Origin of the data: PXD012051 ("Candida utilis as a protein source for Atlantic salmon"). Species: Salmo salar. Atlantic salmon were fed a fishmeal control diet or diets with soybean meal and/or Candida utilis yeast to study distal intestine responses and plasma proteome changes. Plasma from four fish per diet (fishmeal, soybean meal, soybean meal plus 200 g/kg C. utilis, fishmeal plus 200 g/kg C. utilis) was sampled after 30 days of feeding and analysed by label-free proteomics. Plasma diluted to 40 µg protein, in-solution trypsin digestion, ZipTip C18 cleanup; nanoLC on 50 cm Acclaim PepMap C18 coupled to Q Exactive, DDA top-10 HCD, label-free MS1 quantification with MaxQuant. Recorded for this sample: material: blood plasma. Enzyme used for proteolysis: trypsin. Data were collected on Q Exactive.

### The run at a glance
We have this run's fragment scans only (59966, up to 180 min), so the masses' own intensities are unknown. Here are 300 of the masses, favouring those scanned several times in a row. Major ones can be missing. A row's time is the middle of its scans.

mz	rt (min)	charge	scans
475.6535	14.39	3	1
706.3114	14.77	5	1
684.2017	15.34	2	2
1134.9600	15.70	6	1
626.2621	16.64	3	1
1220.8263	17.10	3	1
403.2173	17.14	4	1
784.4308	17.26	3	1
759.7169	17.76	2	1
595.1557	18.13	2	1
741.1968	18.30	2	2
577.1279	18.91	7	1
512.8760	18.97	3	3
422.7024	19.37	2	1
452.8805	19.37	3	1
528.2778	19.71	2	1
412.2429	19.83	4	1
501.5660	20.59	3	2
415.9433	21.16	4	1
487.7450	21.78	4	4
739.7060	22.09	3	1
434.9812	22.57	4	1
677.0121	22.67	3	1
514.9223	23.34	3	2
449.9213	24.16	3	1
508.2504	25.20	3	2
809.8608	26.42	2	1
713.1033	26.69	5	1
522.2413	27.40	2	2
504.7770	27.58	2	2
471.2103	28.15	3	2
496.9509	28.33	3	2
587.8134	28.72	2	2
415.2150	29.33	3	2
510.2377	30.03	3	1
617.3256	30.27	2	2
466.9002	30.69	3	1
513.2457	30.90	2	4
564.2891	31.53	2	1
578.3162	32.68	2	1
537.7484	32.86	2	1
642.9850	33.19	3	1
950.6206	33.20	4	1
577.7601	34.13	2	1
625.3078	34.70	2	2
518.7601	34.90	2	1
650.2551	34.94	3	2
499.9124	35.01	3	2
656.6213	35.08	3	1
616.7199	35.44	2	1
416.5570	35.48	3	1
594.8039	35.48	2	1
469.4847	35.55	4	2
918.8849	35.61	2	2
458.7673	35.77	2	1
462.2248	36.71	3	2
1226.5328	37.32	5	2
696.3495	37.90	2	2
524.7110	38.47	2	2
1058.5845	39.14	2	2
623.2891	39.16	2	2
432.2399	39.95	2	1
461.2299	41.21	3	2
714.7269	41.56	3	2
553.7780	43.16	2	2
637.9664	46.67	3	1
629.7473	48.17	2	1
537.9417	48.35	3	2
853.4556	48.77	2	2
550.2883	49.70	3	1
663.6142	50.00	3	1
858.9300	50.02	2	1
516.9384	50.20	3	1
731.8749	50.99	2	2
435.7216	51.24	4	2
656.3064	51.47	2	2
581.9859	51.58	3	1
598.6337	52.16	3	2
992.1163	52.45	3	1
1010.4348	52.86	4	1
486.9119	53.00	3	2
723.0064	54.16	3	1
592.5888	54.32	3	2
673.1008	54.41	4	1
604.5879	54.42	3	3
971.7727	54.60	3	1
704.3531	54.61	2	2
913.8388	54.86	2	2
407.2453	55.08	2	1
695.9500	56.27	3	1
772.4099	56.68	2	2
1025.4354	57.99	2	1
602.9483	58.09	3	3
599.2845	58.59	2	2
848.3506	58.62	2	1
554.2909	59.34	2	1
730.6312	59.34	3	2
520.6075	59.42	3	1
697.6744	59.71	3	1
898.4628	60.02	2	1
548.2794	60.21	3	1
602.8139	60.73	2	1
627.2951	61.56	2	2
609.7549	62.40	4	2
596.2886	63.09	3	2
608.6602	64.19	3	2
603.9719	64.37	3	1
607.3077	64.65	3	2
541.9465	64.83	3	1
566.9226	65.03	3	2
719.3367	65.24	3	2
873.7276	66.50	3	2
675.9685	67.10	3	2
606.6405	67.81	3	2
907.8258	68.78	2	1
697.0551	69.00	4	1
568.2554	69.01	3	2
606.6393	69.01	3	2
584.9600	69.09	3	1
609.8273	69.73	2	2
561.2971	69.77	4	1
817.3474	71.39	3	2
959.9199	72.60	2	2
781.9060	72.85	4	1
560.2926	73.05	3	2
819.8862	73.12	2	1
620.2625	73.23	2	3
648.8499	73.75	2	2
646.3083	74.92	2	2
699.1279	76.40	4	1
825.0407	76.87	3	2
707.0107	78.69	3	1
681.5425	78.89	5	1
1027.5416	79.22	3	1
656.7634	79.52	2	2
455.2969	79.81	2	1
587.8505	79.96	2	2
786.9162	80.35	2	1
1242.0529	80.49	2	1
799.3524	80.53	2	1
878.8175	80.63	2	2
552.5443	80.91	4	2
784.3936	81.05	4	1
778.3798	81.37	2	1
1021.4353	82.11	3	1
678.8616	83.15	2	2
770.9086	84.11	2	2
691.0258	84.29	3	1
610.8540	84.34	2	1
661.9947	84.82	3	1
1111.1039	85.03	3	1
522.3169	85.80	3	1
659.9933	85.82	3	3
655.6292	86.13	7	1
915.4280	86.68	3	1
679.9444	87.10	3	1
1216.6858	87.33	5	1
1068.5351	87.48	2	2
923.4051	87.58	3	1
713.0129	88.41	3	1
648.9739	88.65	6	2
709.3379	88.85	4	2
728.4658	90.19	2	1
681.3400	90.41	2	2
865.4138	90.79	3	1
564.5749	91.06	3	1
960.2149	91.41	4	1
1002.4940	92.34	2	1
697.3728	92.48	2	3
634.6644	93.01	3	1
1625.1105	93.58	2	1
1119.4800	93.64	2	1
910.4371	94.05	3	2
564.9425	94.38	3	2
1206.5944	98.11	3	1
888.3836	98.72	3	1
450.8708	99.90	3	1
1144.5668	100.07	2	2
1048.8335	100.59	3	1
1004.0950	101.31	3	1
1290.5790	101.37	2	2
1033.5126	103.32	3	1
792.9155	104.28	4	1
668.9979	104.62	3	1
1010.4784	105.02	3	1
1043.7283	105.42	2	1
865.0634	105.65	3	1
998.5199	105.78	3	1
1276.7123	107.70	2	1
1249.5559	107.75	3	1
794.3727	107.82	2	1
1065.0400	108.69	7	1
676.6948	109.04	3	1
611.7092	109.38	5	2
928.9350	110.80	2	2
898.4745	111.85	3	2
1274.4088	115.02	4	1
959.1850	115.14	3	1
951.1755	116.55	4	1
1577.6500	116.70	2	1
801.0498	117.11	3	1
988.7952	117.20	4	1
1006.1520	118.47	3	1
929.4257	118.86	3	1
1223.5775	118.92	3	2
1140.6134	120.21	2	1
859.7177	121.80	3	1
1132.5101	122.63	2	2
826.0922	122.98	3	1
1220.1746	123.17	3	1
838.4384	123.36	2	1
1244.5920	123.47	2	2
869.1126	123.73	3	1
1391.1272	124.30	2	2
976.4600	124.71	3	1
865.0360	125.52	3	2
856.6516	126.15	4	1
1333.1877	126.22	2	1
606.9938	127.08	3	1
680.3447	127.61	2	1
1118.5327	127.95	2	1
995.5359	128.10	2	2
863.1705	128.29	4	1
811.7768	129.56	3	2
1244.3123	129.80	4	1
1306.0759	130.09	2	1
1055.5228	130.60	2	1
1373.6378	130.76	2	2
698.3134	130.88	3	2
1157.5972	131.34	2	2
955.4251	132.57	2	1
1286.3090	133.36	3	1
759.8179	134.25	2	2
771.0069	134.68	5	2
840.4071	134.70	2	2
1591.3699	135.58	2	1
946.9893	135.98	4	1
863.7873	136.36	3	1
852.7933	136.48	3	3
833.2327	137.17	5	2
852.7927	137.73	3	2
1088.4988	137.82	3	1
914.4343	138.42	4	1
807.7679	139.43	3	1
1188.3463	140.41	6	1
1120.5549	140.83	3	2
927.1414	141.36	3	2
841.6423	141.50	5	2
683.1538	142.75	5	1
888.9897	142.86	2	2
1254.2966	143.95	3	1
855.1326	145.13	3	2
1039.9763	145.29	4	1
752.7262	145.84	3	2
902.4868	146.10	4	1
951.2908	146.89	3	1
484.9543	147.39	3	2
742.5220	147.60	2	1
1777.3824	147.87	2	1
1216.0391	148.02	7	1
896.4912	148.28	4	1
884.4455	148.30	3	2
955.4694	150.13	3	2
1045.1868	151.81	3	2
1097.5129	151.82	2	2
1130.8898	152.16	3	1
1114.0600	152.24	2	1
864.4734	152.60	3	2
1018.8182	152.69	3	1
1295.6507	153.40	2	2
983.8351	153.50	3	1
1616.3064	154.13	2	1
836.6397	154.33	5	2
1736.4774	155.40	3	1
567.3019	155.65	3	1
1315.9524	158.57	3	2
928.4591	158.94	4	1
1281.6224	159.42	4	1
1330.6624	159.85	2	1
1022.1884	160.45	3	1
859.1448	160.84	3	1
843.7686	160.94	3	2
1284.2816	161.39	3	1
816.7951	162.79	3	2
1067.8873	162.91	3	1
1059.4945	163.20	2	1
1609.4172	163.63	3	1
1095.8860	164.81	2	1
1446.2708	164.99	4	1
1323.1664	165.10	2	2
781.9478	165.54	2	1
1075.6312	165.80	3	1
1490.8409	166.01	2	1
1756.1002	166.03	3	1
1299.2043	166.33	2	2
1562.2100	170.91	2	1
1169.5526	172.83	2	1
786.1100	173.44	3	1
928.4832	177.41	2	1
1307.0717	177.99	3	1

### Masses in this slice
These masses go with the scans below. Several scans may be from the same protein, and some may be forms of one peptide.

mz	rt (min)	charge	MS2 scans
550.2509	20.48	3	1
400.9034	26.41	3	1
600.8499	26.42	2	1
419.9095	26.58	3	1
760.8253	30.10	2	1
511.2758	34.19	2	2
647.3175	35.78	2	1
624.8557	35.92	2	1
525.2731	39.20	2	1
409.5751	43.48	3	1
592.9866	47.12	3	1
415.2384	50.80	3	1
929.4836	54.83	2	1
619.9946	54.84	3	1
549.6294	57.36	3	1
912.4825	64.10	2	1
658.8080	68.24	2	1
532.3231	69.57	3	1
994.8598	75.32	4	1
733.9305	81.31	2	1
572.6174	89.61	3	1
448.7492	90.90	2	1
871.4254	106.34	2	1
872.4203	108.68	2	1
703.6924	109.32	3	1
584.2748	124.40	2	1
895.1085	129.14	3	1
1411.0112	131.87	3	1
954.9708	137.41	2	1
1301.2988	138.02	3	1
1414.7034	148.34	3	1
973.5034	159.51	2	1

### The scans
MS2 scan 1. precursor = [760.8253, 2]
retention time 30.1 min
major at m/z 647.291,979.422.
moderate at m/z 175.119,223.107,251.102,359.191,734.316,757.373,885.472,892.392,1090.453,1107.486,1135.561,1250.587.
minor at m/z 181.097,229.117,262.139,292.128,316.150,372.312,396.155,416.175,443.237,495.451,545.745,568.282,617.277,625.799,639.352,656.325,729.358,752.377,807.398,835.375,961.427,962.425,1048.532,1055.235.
Top candidate: YSYQSGTSPTC[+57.0215]NR (prob. 99%)
Protein: Proteoglycan 4 isoform X1 (LOC106584136, A0A1S3PA95)
Peak assignments:
175.12 → y1
223.11 → a2
251.10 → b2
292.13 → YQ internal
396.16 → b3-H2O
647.29 → y5
734.32 → y6
835.38 → y7
892.39 → y8
979.42 → y9
1090.45 → y10-NH3
1107.49 → y10

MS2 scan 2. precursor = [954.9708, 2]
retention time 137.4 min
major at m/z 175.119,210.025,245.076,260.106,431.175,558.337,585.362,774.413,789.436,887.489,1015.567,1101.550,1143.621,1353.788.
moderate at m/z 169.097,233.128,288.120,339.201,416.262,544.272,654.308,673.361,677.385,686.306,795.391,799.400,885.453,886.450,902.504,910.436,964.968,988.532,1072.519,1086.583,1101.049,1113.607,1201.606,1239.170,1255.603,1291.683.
Top candidate: APYSEAFGAQLTDAAAAVR (prob. 99%)
Protein: Apolipoprotein A-I (APOA1, B5XBH3)
Peak assignments:
169.10 → b2
175.12 → y1
288.12 → SEA internal
416.26 → y4
558.34 → y6
673.36 → y7
774.41 → y8
887.49 → y9
1015.57 → y10
1086.58 → y11
1143.62 → y12

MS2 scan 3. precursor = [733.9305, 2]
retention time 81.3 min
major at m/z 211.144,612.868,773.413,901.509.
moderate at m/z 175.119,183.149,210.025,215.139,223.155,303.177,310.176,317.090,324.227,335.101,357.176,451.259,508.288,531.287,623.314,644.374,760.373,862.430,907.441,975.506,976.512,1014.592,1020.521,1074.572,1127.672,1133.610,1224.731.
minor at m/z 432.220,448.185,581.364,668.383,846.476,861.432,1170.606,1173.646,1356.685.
Top candidate: LEPLIKEIVEQR (prob. 99%)
Protein: Apolipoprotein A-I (APOA1, B5XBH3)
Peak assignments:
175.12 → y1
183.15 → PL-CO internal
211.14 → PL internal
215.14 → a2
303.18 → y2
324.23 → PLI internal
357.18 → VEQ internal
432.22 → y3
451.26 → y7^2
531.29 → y4
581.36 → PLIKE internal
612.87 → y10^2
644.37 → y5
668.38 → y11-H2O^2
773.41 → y6
901.51 → y7
1014.59 → y8
1127.67 → y9
1224.73 → y10
Likely co-fragmented peptide: HITVGPAGIWGVNKDYAIYK (3+, m/z 734.73): y2 310.18, b5 508.29, b9 846.48, y10 1170.61, y11 1356.69

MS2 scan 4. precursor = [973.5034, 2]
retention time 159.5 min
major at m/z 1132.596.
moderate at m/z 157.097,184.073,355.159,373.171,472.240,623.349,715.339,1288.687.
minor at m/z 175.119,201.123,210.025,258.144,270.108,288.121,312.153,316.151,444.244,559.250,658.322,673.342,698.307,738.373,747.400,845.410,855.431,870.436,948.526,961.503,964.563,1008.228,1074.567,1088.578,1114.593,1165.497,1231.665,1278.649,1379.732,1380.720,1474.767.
Top candidate: [+43.0058]-ITDVWGVPSPIDTVFTR (prob. 90%)
Protein: Proteoglycan 4 isoform X1 (LOC106584136, A0A1S3PA95)
Peak assignments:
157.10 → b1
175.12 → y1
201.12 → TV internal
258.14 → b2
316.15 → TDV internal
355.16 → b3-H2O
373.17 → b3
444.24 → a4
472.24 → b4
623.35 → y5
658.32 → b5
715.34 → b6
738.37 → y6
1114.59 → y10-H2O
1132.60 → y10
1231.67 → y11
1288.69 → y12
1474.77 → y13

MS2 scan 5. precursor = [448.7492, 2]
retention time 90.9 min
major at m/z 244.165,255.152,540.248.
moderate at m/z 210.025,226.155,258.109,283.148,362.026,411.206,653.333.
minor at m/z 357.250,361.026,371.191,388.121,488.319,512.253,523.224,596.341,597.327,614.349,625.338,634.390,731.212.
Top candidate: VSSHEIPK (prob. 70%)
Protein: EF-hand calcium-binding domain-containing protein 14 isoform X1 (LOC106569140, A0A1S3LXN4), if the peptide is right
Peak assignments:
244.17 → y2
357.25 → y3
411.21 → b4
512.25 → a5
540.25 → b5
625.34 → a6
653.33 → b6

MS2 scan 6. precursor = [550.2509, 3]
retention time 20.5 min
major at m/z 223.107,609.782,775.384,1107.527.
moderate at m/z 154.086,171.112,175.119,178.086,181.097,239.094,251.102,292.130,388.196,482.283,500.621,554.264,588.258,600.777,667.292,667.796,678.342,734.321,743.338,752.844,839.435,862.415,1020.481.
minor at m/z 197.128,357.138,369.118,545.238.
Against scan 1, this peptide measures about 128.09 Da heavier. The peaks in common include that scan's b2. Shifted by that mass: scan 1's y5 to 775.38 (y6 here), y6 to 862.42 (y7 here), y8 to 1020.48 (y9 here), y9 to 1107.53 (y10 here).
Top candidate: YSYQSGTSPTC[+57.0215]NRK (prob. 99%)
Protein: Proteoglycan 4 isoform X1 (LOC106584136, A0A1S3PA95)
Peak assignments:
223.11 → a2
251.10 → b2
292.13 → YQ internal
388.20 → y6^2
554.26 → y10^2
609.78 → y11-NH3^2
678.34 → y5
734.32 → y13-H2O^2
743.34 → y13^2
775.38 → y6
862.42 → y7
1020.48 → y9
1107.53 → y10

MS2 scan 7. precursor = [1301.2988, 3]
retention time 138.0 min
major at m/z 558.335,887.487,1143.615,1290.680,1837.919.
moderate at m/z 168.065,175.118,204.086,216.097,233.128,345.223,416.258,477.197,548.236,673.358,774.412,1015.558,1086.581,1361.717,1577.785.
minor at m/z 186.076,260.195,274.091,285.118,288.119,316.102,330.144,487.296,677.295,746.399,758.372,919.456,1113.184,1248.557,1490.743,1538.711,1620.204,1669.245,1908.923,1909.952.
Compared with scan 2, the neutral mass is about 1992.95 Da heavier. The peaks in common include that scan's y4, y6, y7, y8, y9, y10, y11 and y12.
Top candidate: SQSLDNLQQYAQTTSQSLAPYSEAFGAQLTDAAAAVR (prob. 99%)
Protein: Apolipoprotein A-I (APOA1, B5XBH3)
Peak assignments:
175.12 → y1
216.10 → b2
285.12 → b3-H2O
288.12 → SEA internal
345.22 → y3
416.26 → y4
477.20 → PYSE internal
487.30 → y5
548.24 → PYSEA internal
558.34 → y6
673.36 → y7
758.37 → b7
774.41 → y8
887.49 → y9
919.46 → y18^2
1015.56 → y10
1086.58 → y11
1143.62 → y12
1290.68 → y13
1361.72 → y14
1490.74 → y15
1577.79 → y16
1837.92 → y18
1908.92 → y19

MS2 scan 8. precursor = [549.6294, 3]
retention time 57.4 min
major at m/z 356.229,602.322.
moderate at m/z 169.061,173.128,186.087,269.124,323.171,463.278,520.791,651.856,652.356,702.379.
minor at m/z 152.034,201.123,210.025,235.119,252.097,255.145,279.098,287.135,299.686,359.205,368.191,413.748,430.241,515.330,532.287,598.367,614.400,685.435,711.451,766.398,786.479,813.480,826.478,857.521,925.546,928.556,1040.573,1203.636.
Top candidate: no reliable match

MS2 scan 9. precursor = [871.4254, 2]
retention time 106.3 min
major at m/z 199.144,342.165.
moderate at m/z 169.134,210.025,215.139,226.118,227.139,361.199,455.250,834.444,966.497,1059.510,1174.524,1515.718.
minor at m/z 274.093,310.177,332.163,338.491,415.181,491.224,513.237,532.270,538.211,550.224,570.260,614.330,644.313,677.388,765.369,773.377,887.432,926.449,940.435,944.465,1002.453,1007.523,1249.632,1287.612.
Top candidate: [+26.0157]-SIDLLDDTEFKEYK (prob. 75%)
Protein: Apolipoprotein A-I (APOA1, B5XBH3), if the peptide is right
Peak assignments:
199.14 → a2
227.14 → b2
310.18 → y2
342.17 → b3
455.25 → b4
644.31 → y10^2
944.47 → y7
1059.51 → y8
1174.52 → y9
1287.61 → y10
1515.72 → y12

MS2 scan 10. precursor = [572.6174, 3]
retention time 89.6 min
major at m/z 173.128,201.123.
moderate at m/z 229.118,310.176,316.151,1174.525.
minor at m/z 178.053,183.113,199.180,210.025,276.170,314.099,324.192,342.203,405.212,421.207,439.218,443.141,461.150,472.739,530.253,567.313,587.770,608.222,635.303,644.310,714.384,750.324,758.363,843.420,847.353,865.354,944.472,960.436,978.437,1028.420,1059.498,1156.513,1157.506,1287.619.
Top candidate: SIDLLDDTEFKEYK (prob. 99%)
Protein: Apolipoprotein A-I (APOA1, B5XBH3)
Peak assignments:
173.13 → a2
183.11 → b2-H2O
201.12 → b2
229.12 → ID internal
276.17 → FK internal
310.18 → y2
316.15 → b3
342.20 → IDL internal
405.21 → EFK internal
421.21 → y3-H2O
439.22 → y3
461.15 → DDTE internal
472.74 → y7^2
530.25 → y8^2
567.31 → y4
587.77 → y9^2
635.30 → y10-H2O^2
644.31 → y10^2
714.38 → y5
758.36 → y12^2
843.42 → y6
944.47 → y7
1059.50 → y8
1156.51 → y9-H2O
1157.51 → y9-NH3
1174.53 → y9
1287.62 → y10

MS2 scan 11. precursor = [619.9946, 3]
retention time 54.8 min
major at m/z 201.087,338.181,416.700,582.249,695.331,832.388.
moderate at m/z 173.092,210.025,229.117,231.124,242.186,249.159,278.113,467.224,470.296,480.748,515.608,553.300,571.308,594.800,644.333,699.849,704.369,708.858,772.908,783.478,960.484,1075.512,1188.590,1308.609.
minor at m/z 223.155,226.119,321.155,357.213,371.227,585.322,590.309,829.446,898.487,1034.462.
Top candidate: AELKEVLDKHIDEYR (prob. 99%)
Protein: Apolipoprotein A-I (APOA1, B5XBH3)
Peak assignments:
173.09 → a2
201.09 → b2
229.12 → EV internal
242.19 → LK internal
321.16 → y2-NH3
338.18 → y2
357.21 → KEV internal
371.23 → ELK internal
416.70 → y6^2
467.22 → y3
470.30 → LKEV internal
480.75 → y7^2
515.61 → y12^3
553.30 → b5-H2O
571.31 → b5
582.25 → y4
594.80 → y9^2
644.33 → y10^2
695.33 → y5
699.85 → y11-H2O^2
708.86 → y11^2
772.91 → y12^2
829.45 → y13^2
832.39 → y6
898.49 → b8
960.48 → y7
1075.51 → y8
1188.59 → y9

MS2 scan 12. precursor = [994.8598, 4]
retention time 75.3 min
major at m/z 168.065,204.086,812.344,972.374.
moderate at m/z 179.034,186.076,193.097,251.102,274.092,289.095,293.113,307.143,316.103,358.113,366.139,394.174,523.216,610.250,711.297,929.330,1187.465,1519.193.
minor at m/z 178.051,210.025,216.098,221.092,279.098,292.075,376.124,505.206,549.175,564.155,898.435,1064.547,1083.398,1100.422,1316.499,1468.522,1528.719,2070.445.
Top candidate: GYMC[+57.0215]QC[+57.0215]DYDC[+57.0215]LTHNEC[+57.0215]C[+57.0215]IDYESQC[+57.0215]TTSESC[+57.0215]K via the M+2 peak (prob. 80%); else GYMC[+57.0215]QC[+57.0215]DYDC[+57.0215]LTHN[+0.9840]EC[+57.0215]C[+57.0215]IDYESQC[+57.0215]TTSESC[+57.0215]K via the M+1 peak (prob. 5%)
Protein: Proteoglycan 4 isoform X1 (LOC106584136, A0A1S3PA95)
Peak assignments (best match):
193.10 → a2
216.10 → SQ internal
221.09 → b2
251.10 → DY-CO internal
279.10 → DY internal
289.10 → C[+57.0215]Q internal
293.11 → YE internal
307.14 → y2
394.17 → y3
505.21 → y4-H2O
523.22 → y4
549.18 → C[+57.0215]C[+57.0215]ID internal
564.16 → C[+57.0215]QC[+57.0215]D internal
610.25 → y5
711.30 → y6
812.34 → y7
972.37 → y8
1083.40 → y9-NH3
1187.47 → y10
1316.50 → y11

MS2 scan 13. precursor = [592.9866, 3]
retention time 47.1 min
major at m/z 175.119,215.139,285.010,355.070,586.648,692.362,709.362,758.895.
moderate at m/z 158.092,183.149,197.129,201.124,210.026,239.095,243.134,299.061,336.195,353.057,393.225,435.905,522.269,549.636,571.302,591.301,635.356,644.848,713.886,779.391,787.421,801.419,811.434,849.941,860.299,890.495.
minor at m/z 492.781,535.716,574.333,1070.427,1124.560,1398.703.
Top candidate: EIVEQRRTELEAFR via the M+1 peak (prob. 90%)
Protein: Apolipoprotein A-I (APOA1, B5XBH3)
Peak assignments:
158.09 → y1-NH3
175.12 → y1
215.14 → a2
243.13 → b2
393.23 → y3
522.27 → y4
549.64 → y13^3
571.30 → b9^2
586.65 → precursor-H2O^3
635.36 → y5
644.85 → y10-NH3^2
692.36 → b11^2
709.36 → y11-NH3^2
758.90 → y12-NH3^2
801.42 → b13^2
1124.56 → b9-NH3

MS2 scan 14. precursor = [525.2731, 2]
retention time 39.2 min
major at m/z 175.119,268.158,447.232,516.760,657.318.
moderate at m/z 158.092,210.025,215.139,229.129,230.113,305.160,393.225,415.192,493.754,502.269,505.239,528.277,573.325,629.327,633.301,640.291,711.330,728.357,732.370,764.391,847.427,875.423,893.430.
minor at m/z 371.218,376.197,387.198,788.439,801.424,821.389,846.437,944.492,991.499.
Top candidate: RT[+27.9949]ELEAFR (prob. 60%); else [+27.9949]-RTELEAFR (prob. 30%)
Protein: Apolipoprotein A-I (APOA1, B5XBH3)
Peak assignments (best match):
158.09 → y1-NH3
175.12 → y1
305.16 → y2-NH3
376.20 → y3-NH3
387.20 → a3
393.23 → y3
415.19 → b3
505.24 → y4-NH3
516.76 → precursor-NH3^2
528.28 → b4
629.33 → a5
640.29 → b5-NH3
657.32 → b5
711.33 → b6-NH3
728.36 → b6
764.39 → y6
847.43 → a7
875.42 → b7
893.43 → y7

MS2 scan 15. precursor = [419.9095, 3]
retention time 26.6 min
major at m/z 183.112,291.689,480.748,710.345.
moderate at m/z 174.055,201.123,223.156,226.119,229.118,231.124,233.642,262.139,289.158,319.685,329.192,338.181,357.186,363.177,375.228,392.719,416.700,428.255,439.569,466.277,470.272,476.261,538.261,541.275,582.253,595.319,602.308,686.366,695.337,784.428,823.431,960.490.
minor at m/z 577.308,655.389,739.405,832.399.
Top candidate: RAELK[+57.0215]EVLDK (prob. 75%)
Protein: Apolipoprotein A-I (APOA1, B5XBH3), if the peptide is right
Peak assignments:
262.14 → y2
319.69 → b5-NH3^2
329.19 → a3
357.19 → b3
375.23 → y3
392.72 → b6^2
470.27 → b4
655.39 → b5
784.43 → b6

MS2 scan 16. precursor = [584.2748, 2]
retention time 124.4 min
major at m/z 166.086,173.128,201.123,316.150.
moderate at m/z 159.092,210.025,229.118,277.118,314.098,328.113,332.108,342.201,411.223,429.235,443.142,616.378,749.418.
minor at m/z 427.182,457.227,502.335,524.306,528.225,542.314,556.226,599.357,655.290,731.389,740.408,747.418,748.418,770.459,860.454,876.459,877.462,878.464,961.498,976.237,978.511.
Against scan 10, the neutral mass is about 548.30 Da lighter. Recurring here: scan 10's b2 and b3. Shifted by that mass: scan 10's y5 to 166.09 (y1 here).
Top candidate: SIDLLDDTEF (prob. 99%)
Protein: Apolipoprotein A-I (APOA1, B5XBH3)
Peak assignments:
166.09 → y1
173.13 → a2
201.12 → b2
229.12 → ID internal
277.12 → y2-H2O
314.10 → DDT-H2O internal
316.15 → b3
332.11 → DDT internal
342.20 → IDL internal
411.22 → b4-H2O
429.24 → b4
457.23 → DLLD internal
524.31 → b5-H2O
542.31 → b5

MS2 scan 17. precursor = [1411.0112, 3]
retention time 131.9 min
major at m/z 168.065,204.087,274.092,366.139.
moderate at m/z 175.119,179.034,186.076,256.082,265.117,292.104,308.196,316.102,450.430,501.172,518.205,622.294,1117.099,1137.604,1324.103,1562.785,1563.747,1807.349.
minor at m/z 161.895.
Top candidate: no reliable match

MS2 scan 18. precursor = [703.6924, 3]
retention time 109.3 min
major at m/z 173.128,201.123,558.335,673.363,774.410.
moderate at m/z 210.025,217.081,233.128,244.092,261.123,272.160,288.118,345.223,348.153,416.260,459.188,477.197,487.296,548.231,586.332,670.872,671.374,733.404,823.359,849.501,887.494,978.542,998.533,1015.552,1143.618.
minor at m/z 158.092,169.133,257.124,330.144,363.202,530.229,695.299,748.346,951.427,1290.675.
Compared with scan 2, the neutral mass is about 200.13 Da heavier. Shared peaks include scan 2's y4, y6, y7, y8, y9, y10 and y12.
Top candidate: SLAPYSEAFGAQLTDAAAAVR (prob. 99%)
Protein: Apolipoprotein A-I (APOA1, B5XBH3)
Peak assignments:
158.09 → y1-NH3
173.13 → a2
201.12 → b2
217.08 → SE internal
233.13 → PY-CO internal
257.12 → GAQ internal
261.12 → PY internal
272.16 → b3
288.12 → SEA internal
330.14 → PYS-H2O internal
345.22 → y3
348.15 → PYS internal
416.26 → y4
477.20 → PYSE internal
487.30 → y5
548.23 → PYSEA internal
558.34 → y6
673.36 → y7
695.30 → PYSEAF internal
748.35 → b7
774.41 → y8
887.49 → y9
998.53 → y10-NH3
1015.55 → y10
1143.62 → y12
1290.68 → y13

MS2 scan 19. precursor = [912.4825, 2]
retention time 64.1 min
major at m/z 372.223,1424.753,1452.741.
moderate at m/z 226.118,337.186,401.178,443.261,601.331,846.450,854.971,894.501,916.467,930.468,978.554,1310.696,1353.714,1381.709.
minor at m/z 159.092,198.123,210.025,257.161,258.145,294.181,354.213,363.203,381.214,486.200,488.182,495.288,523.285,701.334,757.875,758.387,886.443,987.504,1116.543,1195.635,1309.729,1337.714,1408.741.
Top candidate: DERPFIATPPVSAAPQK (prob. 99%)
Protein: Proteoglycan 4 isoform X1 (LOC106584136, A0A1S3PA95)
Peak assignments:
198.12 → PQ-CO internal
226.12 → PQ internal
257.16 → y2-H2O
258.15 → y2-NH3
294.18 → PPV internal
354.21 → y3-H2O
372.22 → y3
381.21 → PPVS internal
401.18 → b3
443.26 → y4
523.29 → PPVSAA internal
601.33 → y6
758.39 → b6
846.45 → y16-NH3^2
854.97 → y16^2
894.50 → y9
930.47 → b8
1309.73 → y13-NH3
1353.71 → a13
1381.71 → b13
1424.75 → a14
1452.74 → b14

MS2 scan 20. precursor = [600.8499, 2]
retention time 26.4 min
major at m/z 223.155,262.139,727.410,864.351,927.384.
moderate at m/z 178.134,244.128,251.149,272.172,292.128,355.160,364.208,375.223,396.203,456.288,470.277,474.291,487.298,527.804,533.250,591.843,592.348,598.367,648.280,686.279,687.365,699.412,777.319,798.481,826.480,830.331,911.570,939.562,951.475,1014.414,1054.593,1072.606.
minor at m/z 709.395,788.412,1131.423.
Top candidate: RAELKEVLDK (prob. 99%)
Protein: Apolipoprotein A-I (APOA1, B5XBH3)
Peak assignments:
244.13 → y2-H2O
262.14 → y2
364.21 → b6^2
375.22 → y3
456.29 → y4-H2O
470.28 → b4
474.29 → y4
527.80 → b9^2
591.84 → precursor-H2O^2
598.37 → b5
699.41 → a6
709.40 → b6-H2O
727.41 → b6
798.48 → a7
826.48 → b7
911.57 → a8
939.56 → b8
1054.59 → b9
Likely co-fragmented peptide: GDYSEDC[+57.0215]TPR (2+, m/z 600.23): y2 272.17, y4 533.25, y5 648.28, y6 777.32, y7 864.35

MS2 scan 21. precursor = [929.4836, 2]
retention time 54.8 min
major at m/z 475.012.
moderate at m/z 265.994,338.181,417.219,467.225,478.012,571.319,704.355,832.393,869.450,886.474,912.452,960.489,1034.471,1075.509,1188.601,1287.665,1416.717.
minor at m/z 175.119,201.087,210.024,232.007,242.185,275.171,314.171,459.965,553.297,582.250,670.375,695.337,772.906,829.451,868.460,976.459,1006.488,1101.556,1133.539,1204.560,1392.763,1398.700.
Same neutral mass as scan 11, in a different charge state and at about the same time. The peaks in common include scan 11's y4, y5, y6, y7, y8, y9, y12^2 and y13^2.
Top candidate: AELKEVLDKHIDEYR (prob. 90%)
Protein: Apolipoprotein A-I (APOA1, B5XBH3)
Peak assignments:
175.12 → y1
201.09 → b2
314.17 → b3
338.18 → y2
467.23 → y3
553.30 → b5-H2O
582.25 → y4
670.38 → b6
695.34 → y5
772.91 → y12^2
829.45 → y13^2
832.39 → y6
960.49 → y7
1075.51 → y8
1188.60 → y9
1287.67 → y10
1398.70 → y11-H2O
1416.72 → y11

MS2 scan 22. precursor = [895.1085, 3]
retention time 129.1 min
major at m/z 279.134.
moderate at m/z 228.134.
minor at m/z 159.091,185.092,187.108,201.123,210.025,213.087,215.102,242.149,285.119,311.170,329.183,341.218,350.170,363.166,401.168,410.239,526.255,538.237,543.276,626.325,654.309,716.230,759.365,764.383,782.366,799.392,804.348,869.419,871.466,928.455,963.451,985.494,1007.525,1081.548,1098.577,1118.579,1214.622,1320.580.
Top candidate: VQLSQSLDNLQQYAQTTSQSLAPY (prob. 90%)
Protein: Apolipoprotein A-I (APOA1, B5XBH3)
Peak assignments:
201.12 → LS internal
228.13 → b2
242.15 → QL internal
279.13 → y2
311.17 → QLS-H2O internal
329.18 → QLS internal
341.22 → b3
350.17 → y3
363.17 → QYA internal
410.24 → b4-H2O
985.49 → b9
1081.55 → b10-NH3
1098.58 → b10

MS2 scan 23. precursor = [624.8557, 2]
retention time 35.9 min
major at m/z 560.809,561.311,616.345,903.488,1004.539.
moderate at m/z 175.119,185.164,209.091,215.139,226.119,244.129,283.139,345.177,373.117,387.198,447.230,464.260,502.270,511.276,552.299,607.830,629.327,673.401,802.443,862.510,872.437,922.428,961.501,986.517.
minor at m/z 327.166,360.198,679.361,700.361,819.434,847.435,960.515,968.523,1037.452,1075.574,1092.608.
Top candidate: RTELEAFRVK (prob. 99%)
Protein: Apolipoprotein A-I (APOA1, B5XBH3)
Peak assignments:
387.20 → b3
502.27 → b8^2
616.35 → precursor-NH3^2
629.33 → b5
700.36 → b6
819.43 → a7
847.44 → b7
862.51 → y7
986.52 → b8-NH3
1075.57 → y9-NH3
1092.61 → y9
Likely co-fragmented peptide: DKTTELISANR (2+, m/z 624.33): y1 175.12, b2 244.13, b3 345.18, y3 360.20, y4 447.23, y6 673.40, y7 802.44, y8 903.49, y9 1004.54

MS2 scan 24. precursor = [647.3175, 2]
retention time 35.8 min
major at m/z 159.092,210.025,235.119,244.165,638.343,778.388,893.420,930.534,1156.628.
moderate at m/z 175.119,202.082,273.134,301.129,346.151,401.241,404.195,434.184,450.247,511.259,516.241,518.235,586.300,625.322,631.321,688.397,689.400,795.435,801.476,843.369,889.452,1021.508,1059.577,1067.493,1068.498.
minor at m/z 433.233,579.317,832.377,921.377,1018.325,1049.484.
Top candidate: NSAKDFLNC[+57.0215]PK (prob. 99%)
Protein: Proteoglycan 4 isoform X1 (LOC106584136, A0A1S3PA95)
Peak assignments:
202.08 → b2
244.17 → y2
404.20 → y3
511.26 → y8^2
516.24 → b5
518.24 → y4
631.32 → y5
778.39 → y6
893.42 → y7
1021.51 → y8

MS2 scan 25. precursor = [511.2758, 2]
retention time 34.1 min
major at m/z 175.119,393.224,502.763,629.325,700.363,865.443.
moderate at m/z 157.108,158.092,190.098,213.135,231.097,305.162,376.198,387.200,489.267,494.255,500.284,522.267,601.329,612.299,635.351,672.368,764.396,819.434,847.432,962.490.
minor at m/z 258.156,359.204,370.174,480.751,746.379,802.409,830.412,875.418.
Relative to scan 23, this peptide measures about 227.16 Da lighter. The peaks in common include that scan's b3, b5, b6 and b7. Moved by the same mass: scan 23's y7 to 635.35 (y5 here), y9 to 865.44 (y7 here).
Top candidate: RTELEAFR (prob. 99%)
Protein: Apolipoprotein A-I (APOA1, B5XBH3)
Peak assignments:
157.11 → y1-H2O
158.09 → y1-NH3
175.12 → y1
231.10 → TE internal
258.16 → b2
305.16 → y2-NH3
359.20 → a3
370.17 → b3-NH3
376.20 → y3-NH3
387.20 → b3
393.22 → y3
500.28 → b4
502.76 → precursor-NH3^2
522.27 → y4
601.33 → a5
612.30 → b5-NH3
629.33 → b5
635.35 → y5
672.37 → a6
700.36 → b6
746.38 → y6-H2O
764.40 → y6
819.43 → a7
830.41 → b7-NH3
847.43 → b7
865.44 → y7

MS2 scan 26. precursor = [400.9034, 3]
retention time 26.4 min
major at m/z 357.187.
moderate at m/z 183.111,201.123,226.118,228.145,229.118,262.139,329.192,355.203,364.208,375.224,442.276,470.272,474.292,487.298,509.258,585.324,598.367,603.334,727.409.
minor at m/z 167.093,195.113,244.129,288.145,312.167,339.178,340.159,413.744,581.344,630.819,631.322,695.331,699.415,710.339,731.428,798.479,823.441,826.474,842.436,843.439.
Same neutral mass as scan 20, in a different charge state and at about the same time. The peaks in common include scan 20's b4, b5, b6, b6^2, b7, y2, y3 and y4.
Top candidate: RAELKEVLDK (prob. 99%)
Protein: Apolipoprotein A-I (APOA1, B5XBH3)
Peak assignments:
201.12 → EV-CO internal
228.15 → b2
229.12 → EV internal
244.13 → y2-H2O
262.14 → y2
329.19 → a3
339.18 → b3-H2O
340.16 → b3-NH3
355.20 → b6-H2O^2
357.19 → b3
364.21 → b6^2
375.22 → y3
413.74 → b7^2
442.28 → a4
470.27 → b4
474.29 → y4
581.34 → b5-NH3
585.32 → y5-H2O
598.37 → b5
603.33 → y5
699.42 → a6
727.41 → b6
731.43 → y6
798.48 → a7
826.47 → b7

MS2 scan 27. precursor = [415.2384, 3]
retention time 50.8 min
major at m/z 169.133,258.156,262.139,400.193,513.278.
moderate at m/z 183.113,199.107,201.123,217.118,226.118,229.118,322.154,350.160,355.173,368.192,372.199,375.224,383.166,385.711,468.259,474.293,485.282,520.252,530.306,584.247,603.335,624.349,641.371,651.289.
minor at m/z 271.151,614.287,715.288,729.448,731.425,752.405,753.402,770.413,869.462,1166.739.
Relative to scan 26, the neutral mass is about 43.01 Da heavier. Shared peaks include scan 26's y2, y3, y4, y5 and y6. Shifted by that mass: that scan's b2 to 271.15, b3 to 400.19, b4 to 513.28, b5 to 641.37, b6 to 770.41.
Top candidate: [+43.0058]-RAELKEVLDK (prob. 85%)
Protein: Apolipoprotein A-I (APOA1, B5XBH3)
Peak assignments:
201.12 → EV-CO internal
229.12 → EV internal
262.14 → y2
271.15 → b2
372.20 → a3
375.22 → y3
383.17 → b3-NH3
385.71 → b6^2
400.19 → b3
474.29 → y4
485.28 → a4
513.28 → b4
603.34 → y5
624.35 → b5-NH3
641.37 → b5
731.43 → y6
752.41 → b6-H2O
770.41 → b6

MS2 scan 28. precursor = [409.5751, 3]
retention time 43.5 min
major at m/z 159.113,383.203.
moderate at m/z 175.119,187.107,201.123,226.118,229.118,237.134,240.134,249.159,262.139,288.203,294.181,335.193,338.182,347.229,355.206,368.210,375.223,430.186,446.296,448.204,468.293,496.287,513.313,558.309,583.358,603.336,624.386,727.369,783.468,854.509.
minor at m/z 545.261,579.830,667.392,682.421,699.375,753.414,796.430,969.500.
Relative to scan 26, the neutral mass is about 26.02 Da heavier. The peaks in common include that scan's y2, y3 and y5. Moved by the same mass: that scan's b3 to 383.20, b4 to 496.29, b5 to 624.39.
Top candidate: [+26.0157]-RAELKEVLDK (prob. 80%)
Protein: Apolipoprotein A-I (APOA1, B5XBH3), if the peptide is right
Peak assignments:
237.13 → b2-NH3
240.13 → b4-NH3^2
262.14 → y2
355.21 → a3
368.21 → b6-H2O^2
375.22 → y3
383.20 → b3
468.29 → a4
496.29 → b4
603.34 → y5
624.39 → b5

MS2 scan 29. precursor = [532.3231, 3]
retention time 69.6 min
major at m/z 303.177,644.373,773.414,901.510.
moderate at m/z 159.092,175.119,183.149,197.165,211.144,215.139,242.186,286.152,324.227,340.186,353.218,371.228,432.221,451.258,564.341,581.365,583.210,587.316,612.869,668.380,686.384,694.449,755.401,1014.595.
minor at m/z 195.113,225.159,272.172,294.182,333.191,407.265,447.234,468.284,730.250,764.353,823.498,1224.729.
Relative to scan 3, the neutral mass is about 128.10 Da heavier. Recurring here: that scan's y3, y5, y6, y7, y7^2, y8, y10 and y10^2.
Top candidate: KLEPLIKEIVEQR (prob. 99%)
Protein: Apolipoprotein A-I (APOA1, B5XBH3)
Peak assignments:
175.12 → y1
183.15 → PL-CO internal
211.14 → PL internal
225.16 → b2-NH3
242.19 → b2
286.15 → y2-NH3
303.18 → y2
324.23 → PLI internal
340.19 → LEP internal
353.22 → b3-H2O
371.23 → b3
432.22 → y3
451.26 → y7^2
468.28 → b4
564.34 → y9^2
581.37 → b5
612.87 → y10^2
644.37 → y5
668.38 → y11-H2O^2
694.45 → b6
755.40 → y6-H2O
773.41 → y6
901.51 → y7
1014.60 → y8
1224.73 → y10
Likely co-fragmented peptide: HGTDDGM[+15.9949]VWMNWK (3+, m/z 531.56): y2 333.19, y3 447.23, b6 583.21, b7 730.25, y5 764.35

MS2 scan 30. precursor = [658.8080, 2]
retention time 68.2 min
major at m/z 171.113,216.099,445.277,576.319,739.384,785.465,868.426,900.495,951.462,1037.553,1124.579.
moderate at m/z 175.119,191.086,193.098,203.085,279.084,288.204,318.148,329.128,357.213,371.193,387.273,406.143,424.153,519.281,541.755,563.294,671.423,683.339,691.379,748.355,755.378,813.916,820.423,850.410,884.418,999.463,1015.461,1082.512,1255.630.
Top candidate: VAM[+15.9949]MEYMAQVK (prob. 95%); else VAMM[+15.9949]EYMAQVK (prob. 5%)
Protein: Apolipoprotein A-I (APOA1, B5XBH3)
Peak assignments (best match):
171.11 → b2
318.15 → b3
357.21 → y3-NH3
406.14 → MEY-H2O internal
424.15 → MEY internal
445.28 → y4
576.32 → y5
739.38 → y6
850.41 → y7-H2O
868.43 → y7
999.46 → y8
Likely co-fragmented peptide: MSQLEQMSHDNGNLVLR (3+, m/z 657.98): y1 175.12, y2 288.20, y3 387.27, y6 671.42, y7 785.47, y8 900.50, y9 1037.55, y10 1124.58, y11 1255.63

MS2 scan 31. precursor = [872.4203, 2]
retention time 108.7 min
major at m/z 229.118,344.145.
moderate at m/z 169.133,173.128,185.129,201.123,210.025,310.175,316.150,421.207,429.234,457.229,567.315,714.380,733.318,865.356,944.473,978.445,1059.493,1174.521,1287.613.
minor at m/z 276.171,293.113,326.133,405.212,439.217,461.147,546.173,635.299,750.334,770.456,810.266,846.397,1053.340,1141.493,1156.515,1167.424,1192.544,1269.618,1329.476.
Relative to scan 10, the neutral mass is about 28.00 Da heavier. The peaks in common include scan 10's y2, y3, y4, y5, y7, y8, y9 and y10. Moved by the same mass: scan 10's b2 to 229.12, b3 to 344.15.
Top candidate: [+27.9949]-SIDLLDDTEFKEYK (prob. 60%); else S[+27.9949]IDLLDDTEFKEYK (prob. 25%)
Protein: Apolipoprotein A-I (APOA1, B5XBH3)
Peak assignments (best match):
201.12 → a2
229.12 → b2
276.17 → FK internal
293.11 → EY internal
310.18 → y2
316.15 → a3
326.13 → b3-H2O
344.15 → b3
405.21 → EFK internal
421.21 → y3-H2O
429.23 → a4
439.22 → y3
457.23 → b4
567.32 → y4
635.30 → y10-H2O^2
714.38 → y5
944.47 → y7
1059.49 → y8
1156.52 → y9-H2O
1174.52 → y9
1287.61 → y10

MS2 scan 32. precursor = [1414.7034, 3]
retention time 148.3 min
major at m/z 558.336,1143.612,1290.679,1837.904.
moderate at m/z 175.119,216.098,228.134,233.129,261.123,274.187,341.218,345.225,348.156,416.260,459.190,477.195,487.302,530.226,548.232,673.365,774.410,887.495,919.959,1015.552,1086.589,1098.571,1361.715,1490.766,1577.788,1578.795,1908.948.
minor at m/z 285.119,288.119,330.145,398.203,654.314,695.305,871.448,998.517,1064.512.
Relative to scan 7, this peptide measures about 340.21 Da heavier. Shared peaks include scan 7's y11, y12, y13, y14, y15, y16, y18 and y19. Shifted by that mass: that scan's b7 to 1098.57 (b10 here).
Top candidate: VQLSQSLDNLQQYAQTTSQSLAPYSEAFGAQLTDAAAAVR (prob. 99%)
Protein: Apolipoprotein A-I (APOA1, B5XBH3)
Peak assignments:
175.12 → y1
216.10 → SQ internal
228.13 → b2
233.13 → PY-CO internal
261.12 → PY internal
274.19 → y2
288.12 → SEA internal
330.15 → PYS-H2O internal
341.22 → b3
345.23 → y3
348.16 → PYS internal
416.26 → y4
477.20 → PYSE internal
487.30 → y5
548.23 → PYSEA internal
558.34 → y6
673.37 → y7
695.31 → PYSEAF internal
774.41 → y8
871.45 → b8
887.50 → y9
998.52 → y10-NH3
1015.55 → y10
1086.59 → y11
1098.57 → b10
1143.61 → y12
1290.68 → y13
1361.72 → y14
1490.77 → y15
1577.79 → y16
1578.80 → y16 13C
1837.90 → y18
1908.95 → y19

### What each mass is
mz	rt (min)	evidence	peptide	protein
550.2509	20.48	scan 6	YSYQSGTSPTC[+57.0215]NRK	Proteoglycan 4 isoform X1 (A0A1S3PA95)
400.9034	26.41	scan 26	RAELKEVLDK	APOA1
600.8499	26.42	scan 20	RAELKEVLDK	APOA1
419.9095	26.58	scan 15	RAELK[+57.0215]EVLDK (uncertain)	APOA1, if the peptide is right
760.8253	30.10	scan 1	YSYQSGTSPTC[+57.0215]NR	Proteoglycan 4 isoform X1 (A0A1S3PA95)
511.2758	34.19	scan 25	RTELEAFR	APOA1
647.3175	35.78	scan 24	NSAKDFLNC[+57.0215]PK	Proteoglycan 4 isoform X1 (A0A1S3PA95)
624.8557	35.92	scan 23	RTELEAFRVK	APOA1
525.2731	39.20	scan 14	RT[+27.9949]ELEAFR (site uncertain)	APOA1
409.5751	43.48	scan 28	[+26.0157]-RAELKEVLDK (uncertain)	APOA1, if the peptide is right
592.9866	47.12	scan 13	EIVEQRRTELEAFR via the M+1 peak	APOA1
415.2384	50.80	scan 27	[+43.0058]-RAELKEVLDK	APOA1
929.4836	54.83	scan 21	AELKEVLDKHIDEYR	APOA1
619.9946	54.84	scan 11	AELKEVLDKHIDEYR	APOA1
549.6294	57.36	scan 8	unlabelled	-
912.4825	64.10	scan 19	DERPFIATPPVSAAPQK	Proteoglycan 4 isoform X1 (A0A1S3PA95)
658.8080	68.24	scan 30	VAM[+15.9949]MEYMAQVK (site uncertain)	APOA1
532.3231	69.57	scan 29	KLEPLIKEIVEQR	APOA1
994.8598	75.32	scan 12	GYMC[+57.0215]QC[+57.0215]DYDC[+57.0215]LTHNEC[+57.0215]C[+57.0215]IDYESQC[+57.0215]TTSESC[+57.0215]K via the M+2 peak (uncertain)	Proteoglycan 4 isoform X1 (A0A1S3PA95)
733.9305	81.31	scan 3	LEPLIKEIVEQR	APOA1
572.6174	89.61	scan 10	SIDLLDDTEFKEYK	APOA1
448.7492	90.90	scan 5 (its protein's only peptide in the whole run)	VSSHEIPK (uncertain)	EF-hand calcium-binding domain-containing protein 14 isoform X1 (A0A1S3LXN4), if the peptide is right (rests on one peptide)
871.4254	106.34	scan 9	[+26.0157]-SIDLLDDTEFKEYK (uncertain)	APOA1, if the peptide is right
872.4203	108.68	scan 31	[+27.9949]-SIDLLDDTEFKEYK (site uncertain)	APOA1
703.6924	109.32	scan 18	SLAPYSEAFGAQLTDAAAAVR	APOA1
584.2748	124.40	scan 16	SIDLLDDTEF	APOA1
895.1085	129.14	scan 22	VQLSQSLDNLQQYAQTTSQSLAPY	APOA1
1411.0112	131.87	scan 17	unlabelled	-
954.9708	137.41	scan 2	APYSEAFGAQLTDAAAAVR	APOA1
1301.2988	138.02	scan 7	SQSLDNLQQYAQTTSQSLAPYSEAFGAQLTDAAAAVR	APOA1
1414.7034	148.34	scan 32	VQLSQSLDNLQQYAQTTSQSLAPYSEAFGAQLTDAAAAVR	APOA1
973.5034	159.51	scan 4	[+43.0058]-ITDVWGVPSPIDTVFTR	Proteoglycan 4 isoform X1 (A0A1S3PA95)

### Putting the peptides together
- Scans 1, 4, 6, 12, 19 and 24: 6 peptides of Proteoglycan 4 isoform X1 (LOC106584136, A0A1S3PA95). These scans cover residues 35-65, 553-569, 639-652 and 721-748 of its 756 residues.
- Scans 2, 3, 7, 10, 11, 13, 14, 16, 18, 20, 21, 22, 23, 25, 26, 27, 29, 30, 31 and 32: 15 peptides of Apolipoprotein A-I (APOA1, B5XBH3). These scans cover residues 34-44, 50-103, 121-136 and 138-160 of its 262 residues. Scans 9, 15 and 28 may belong here too.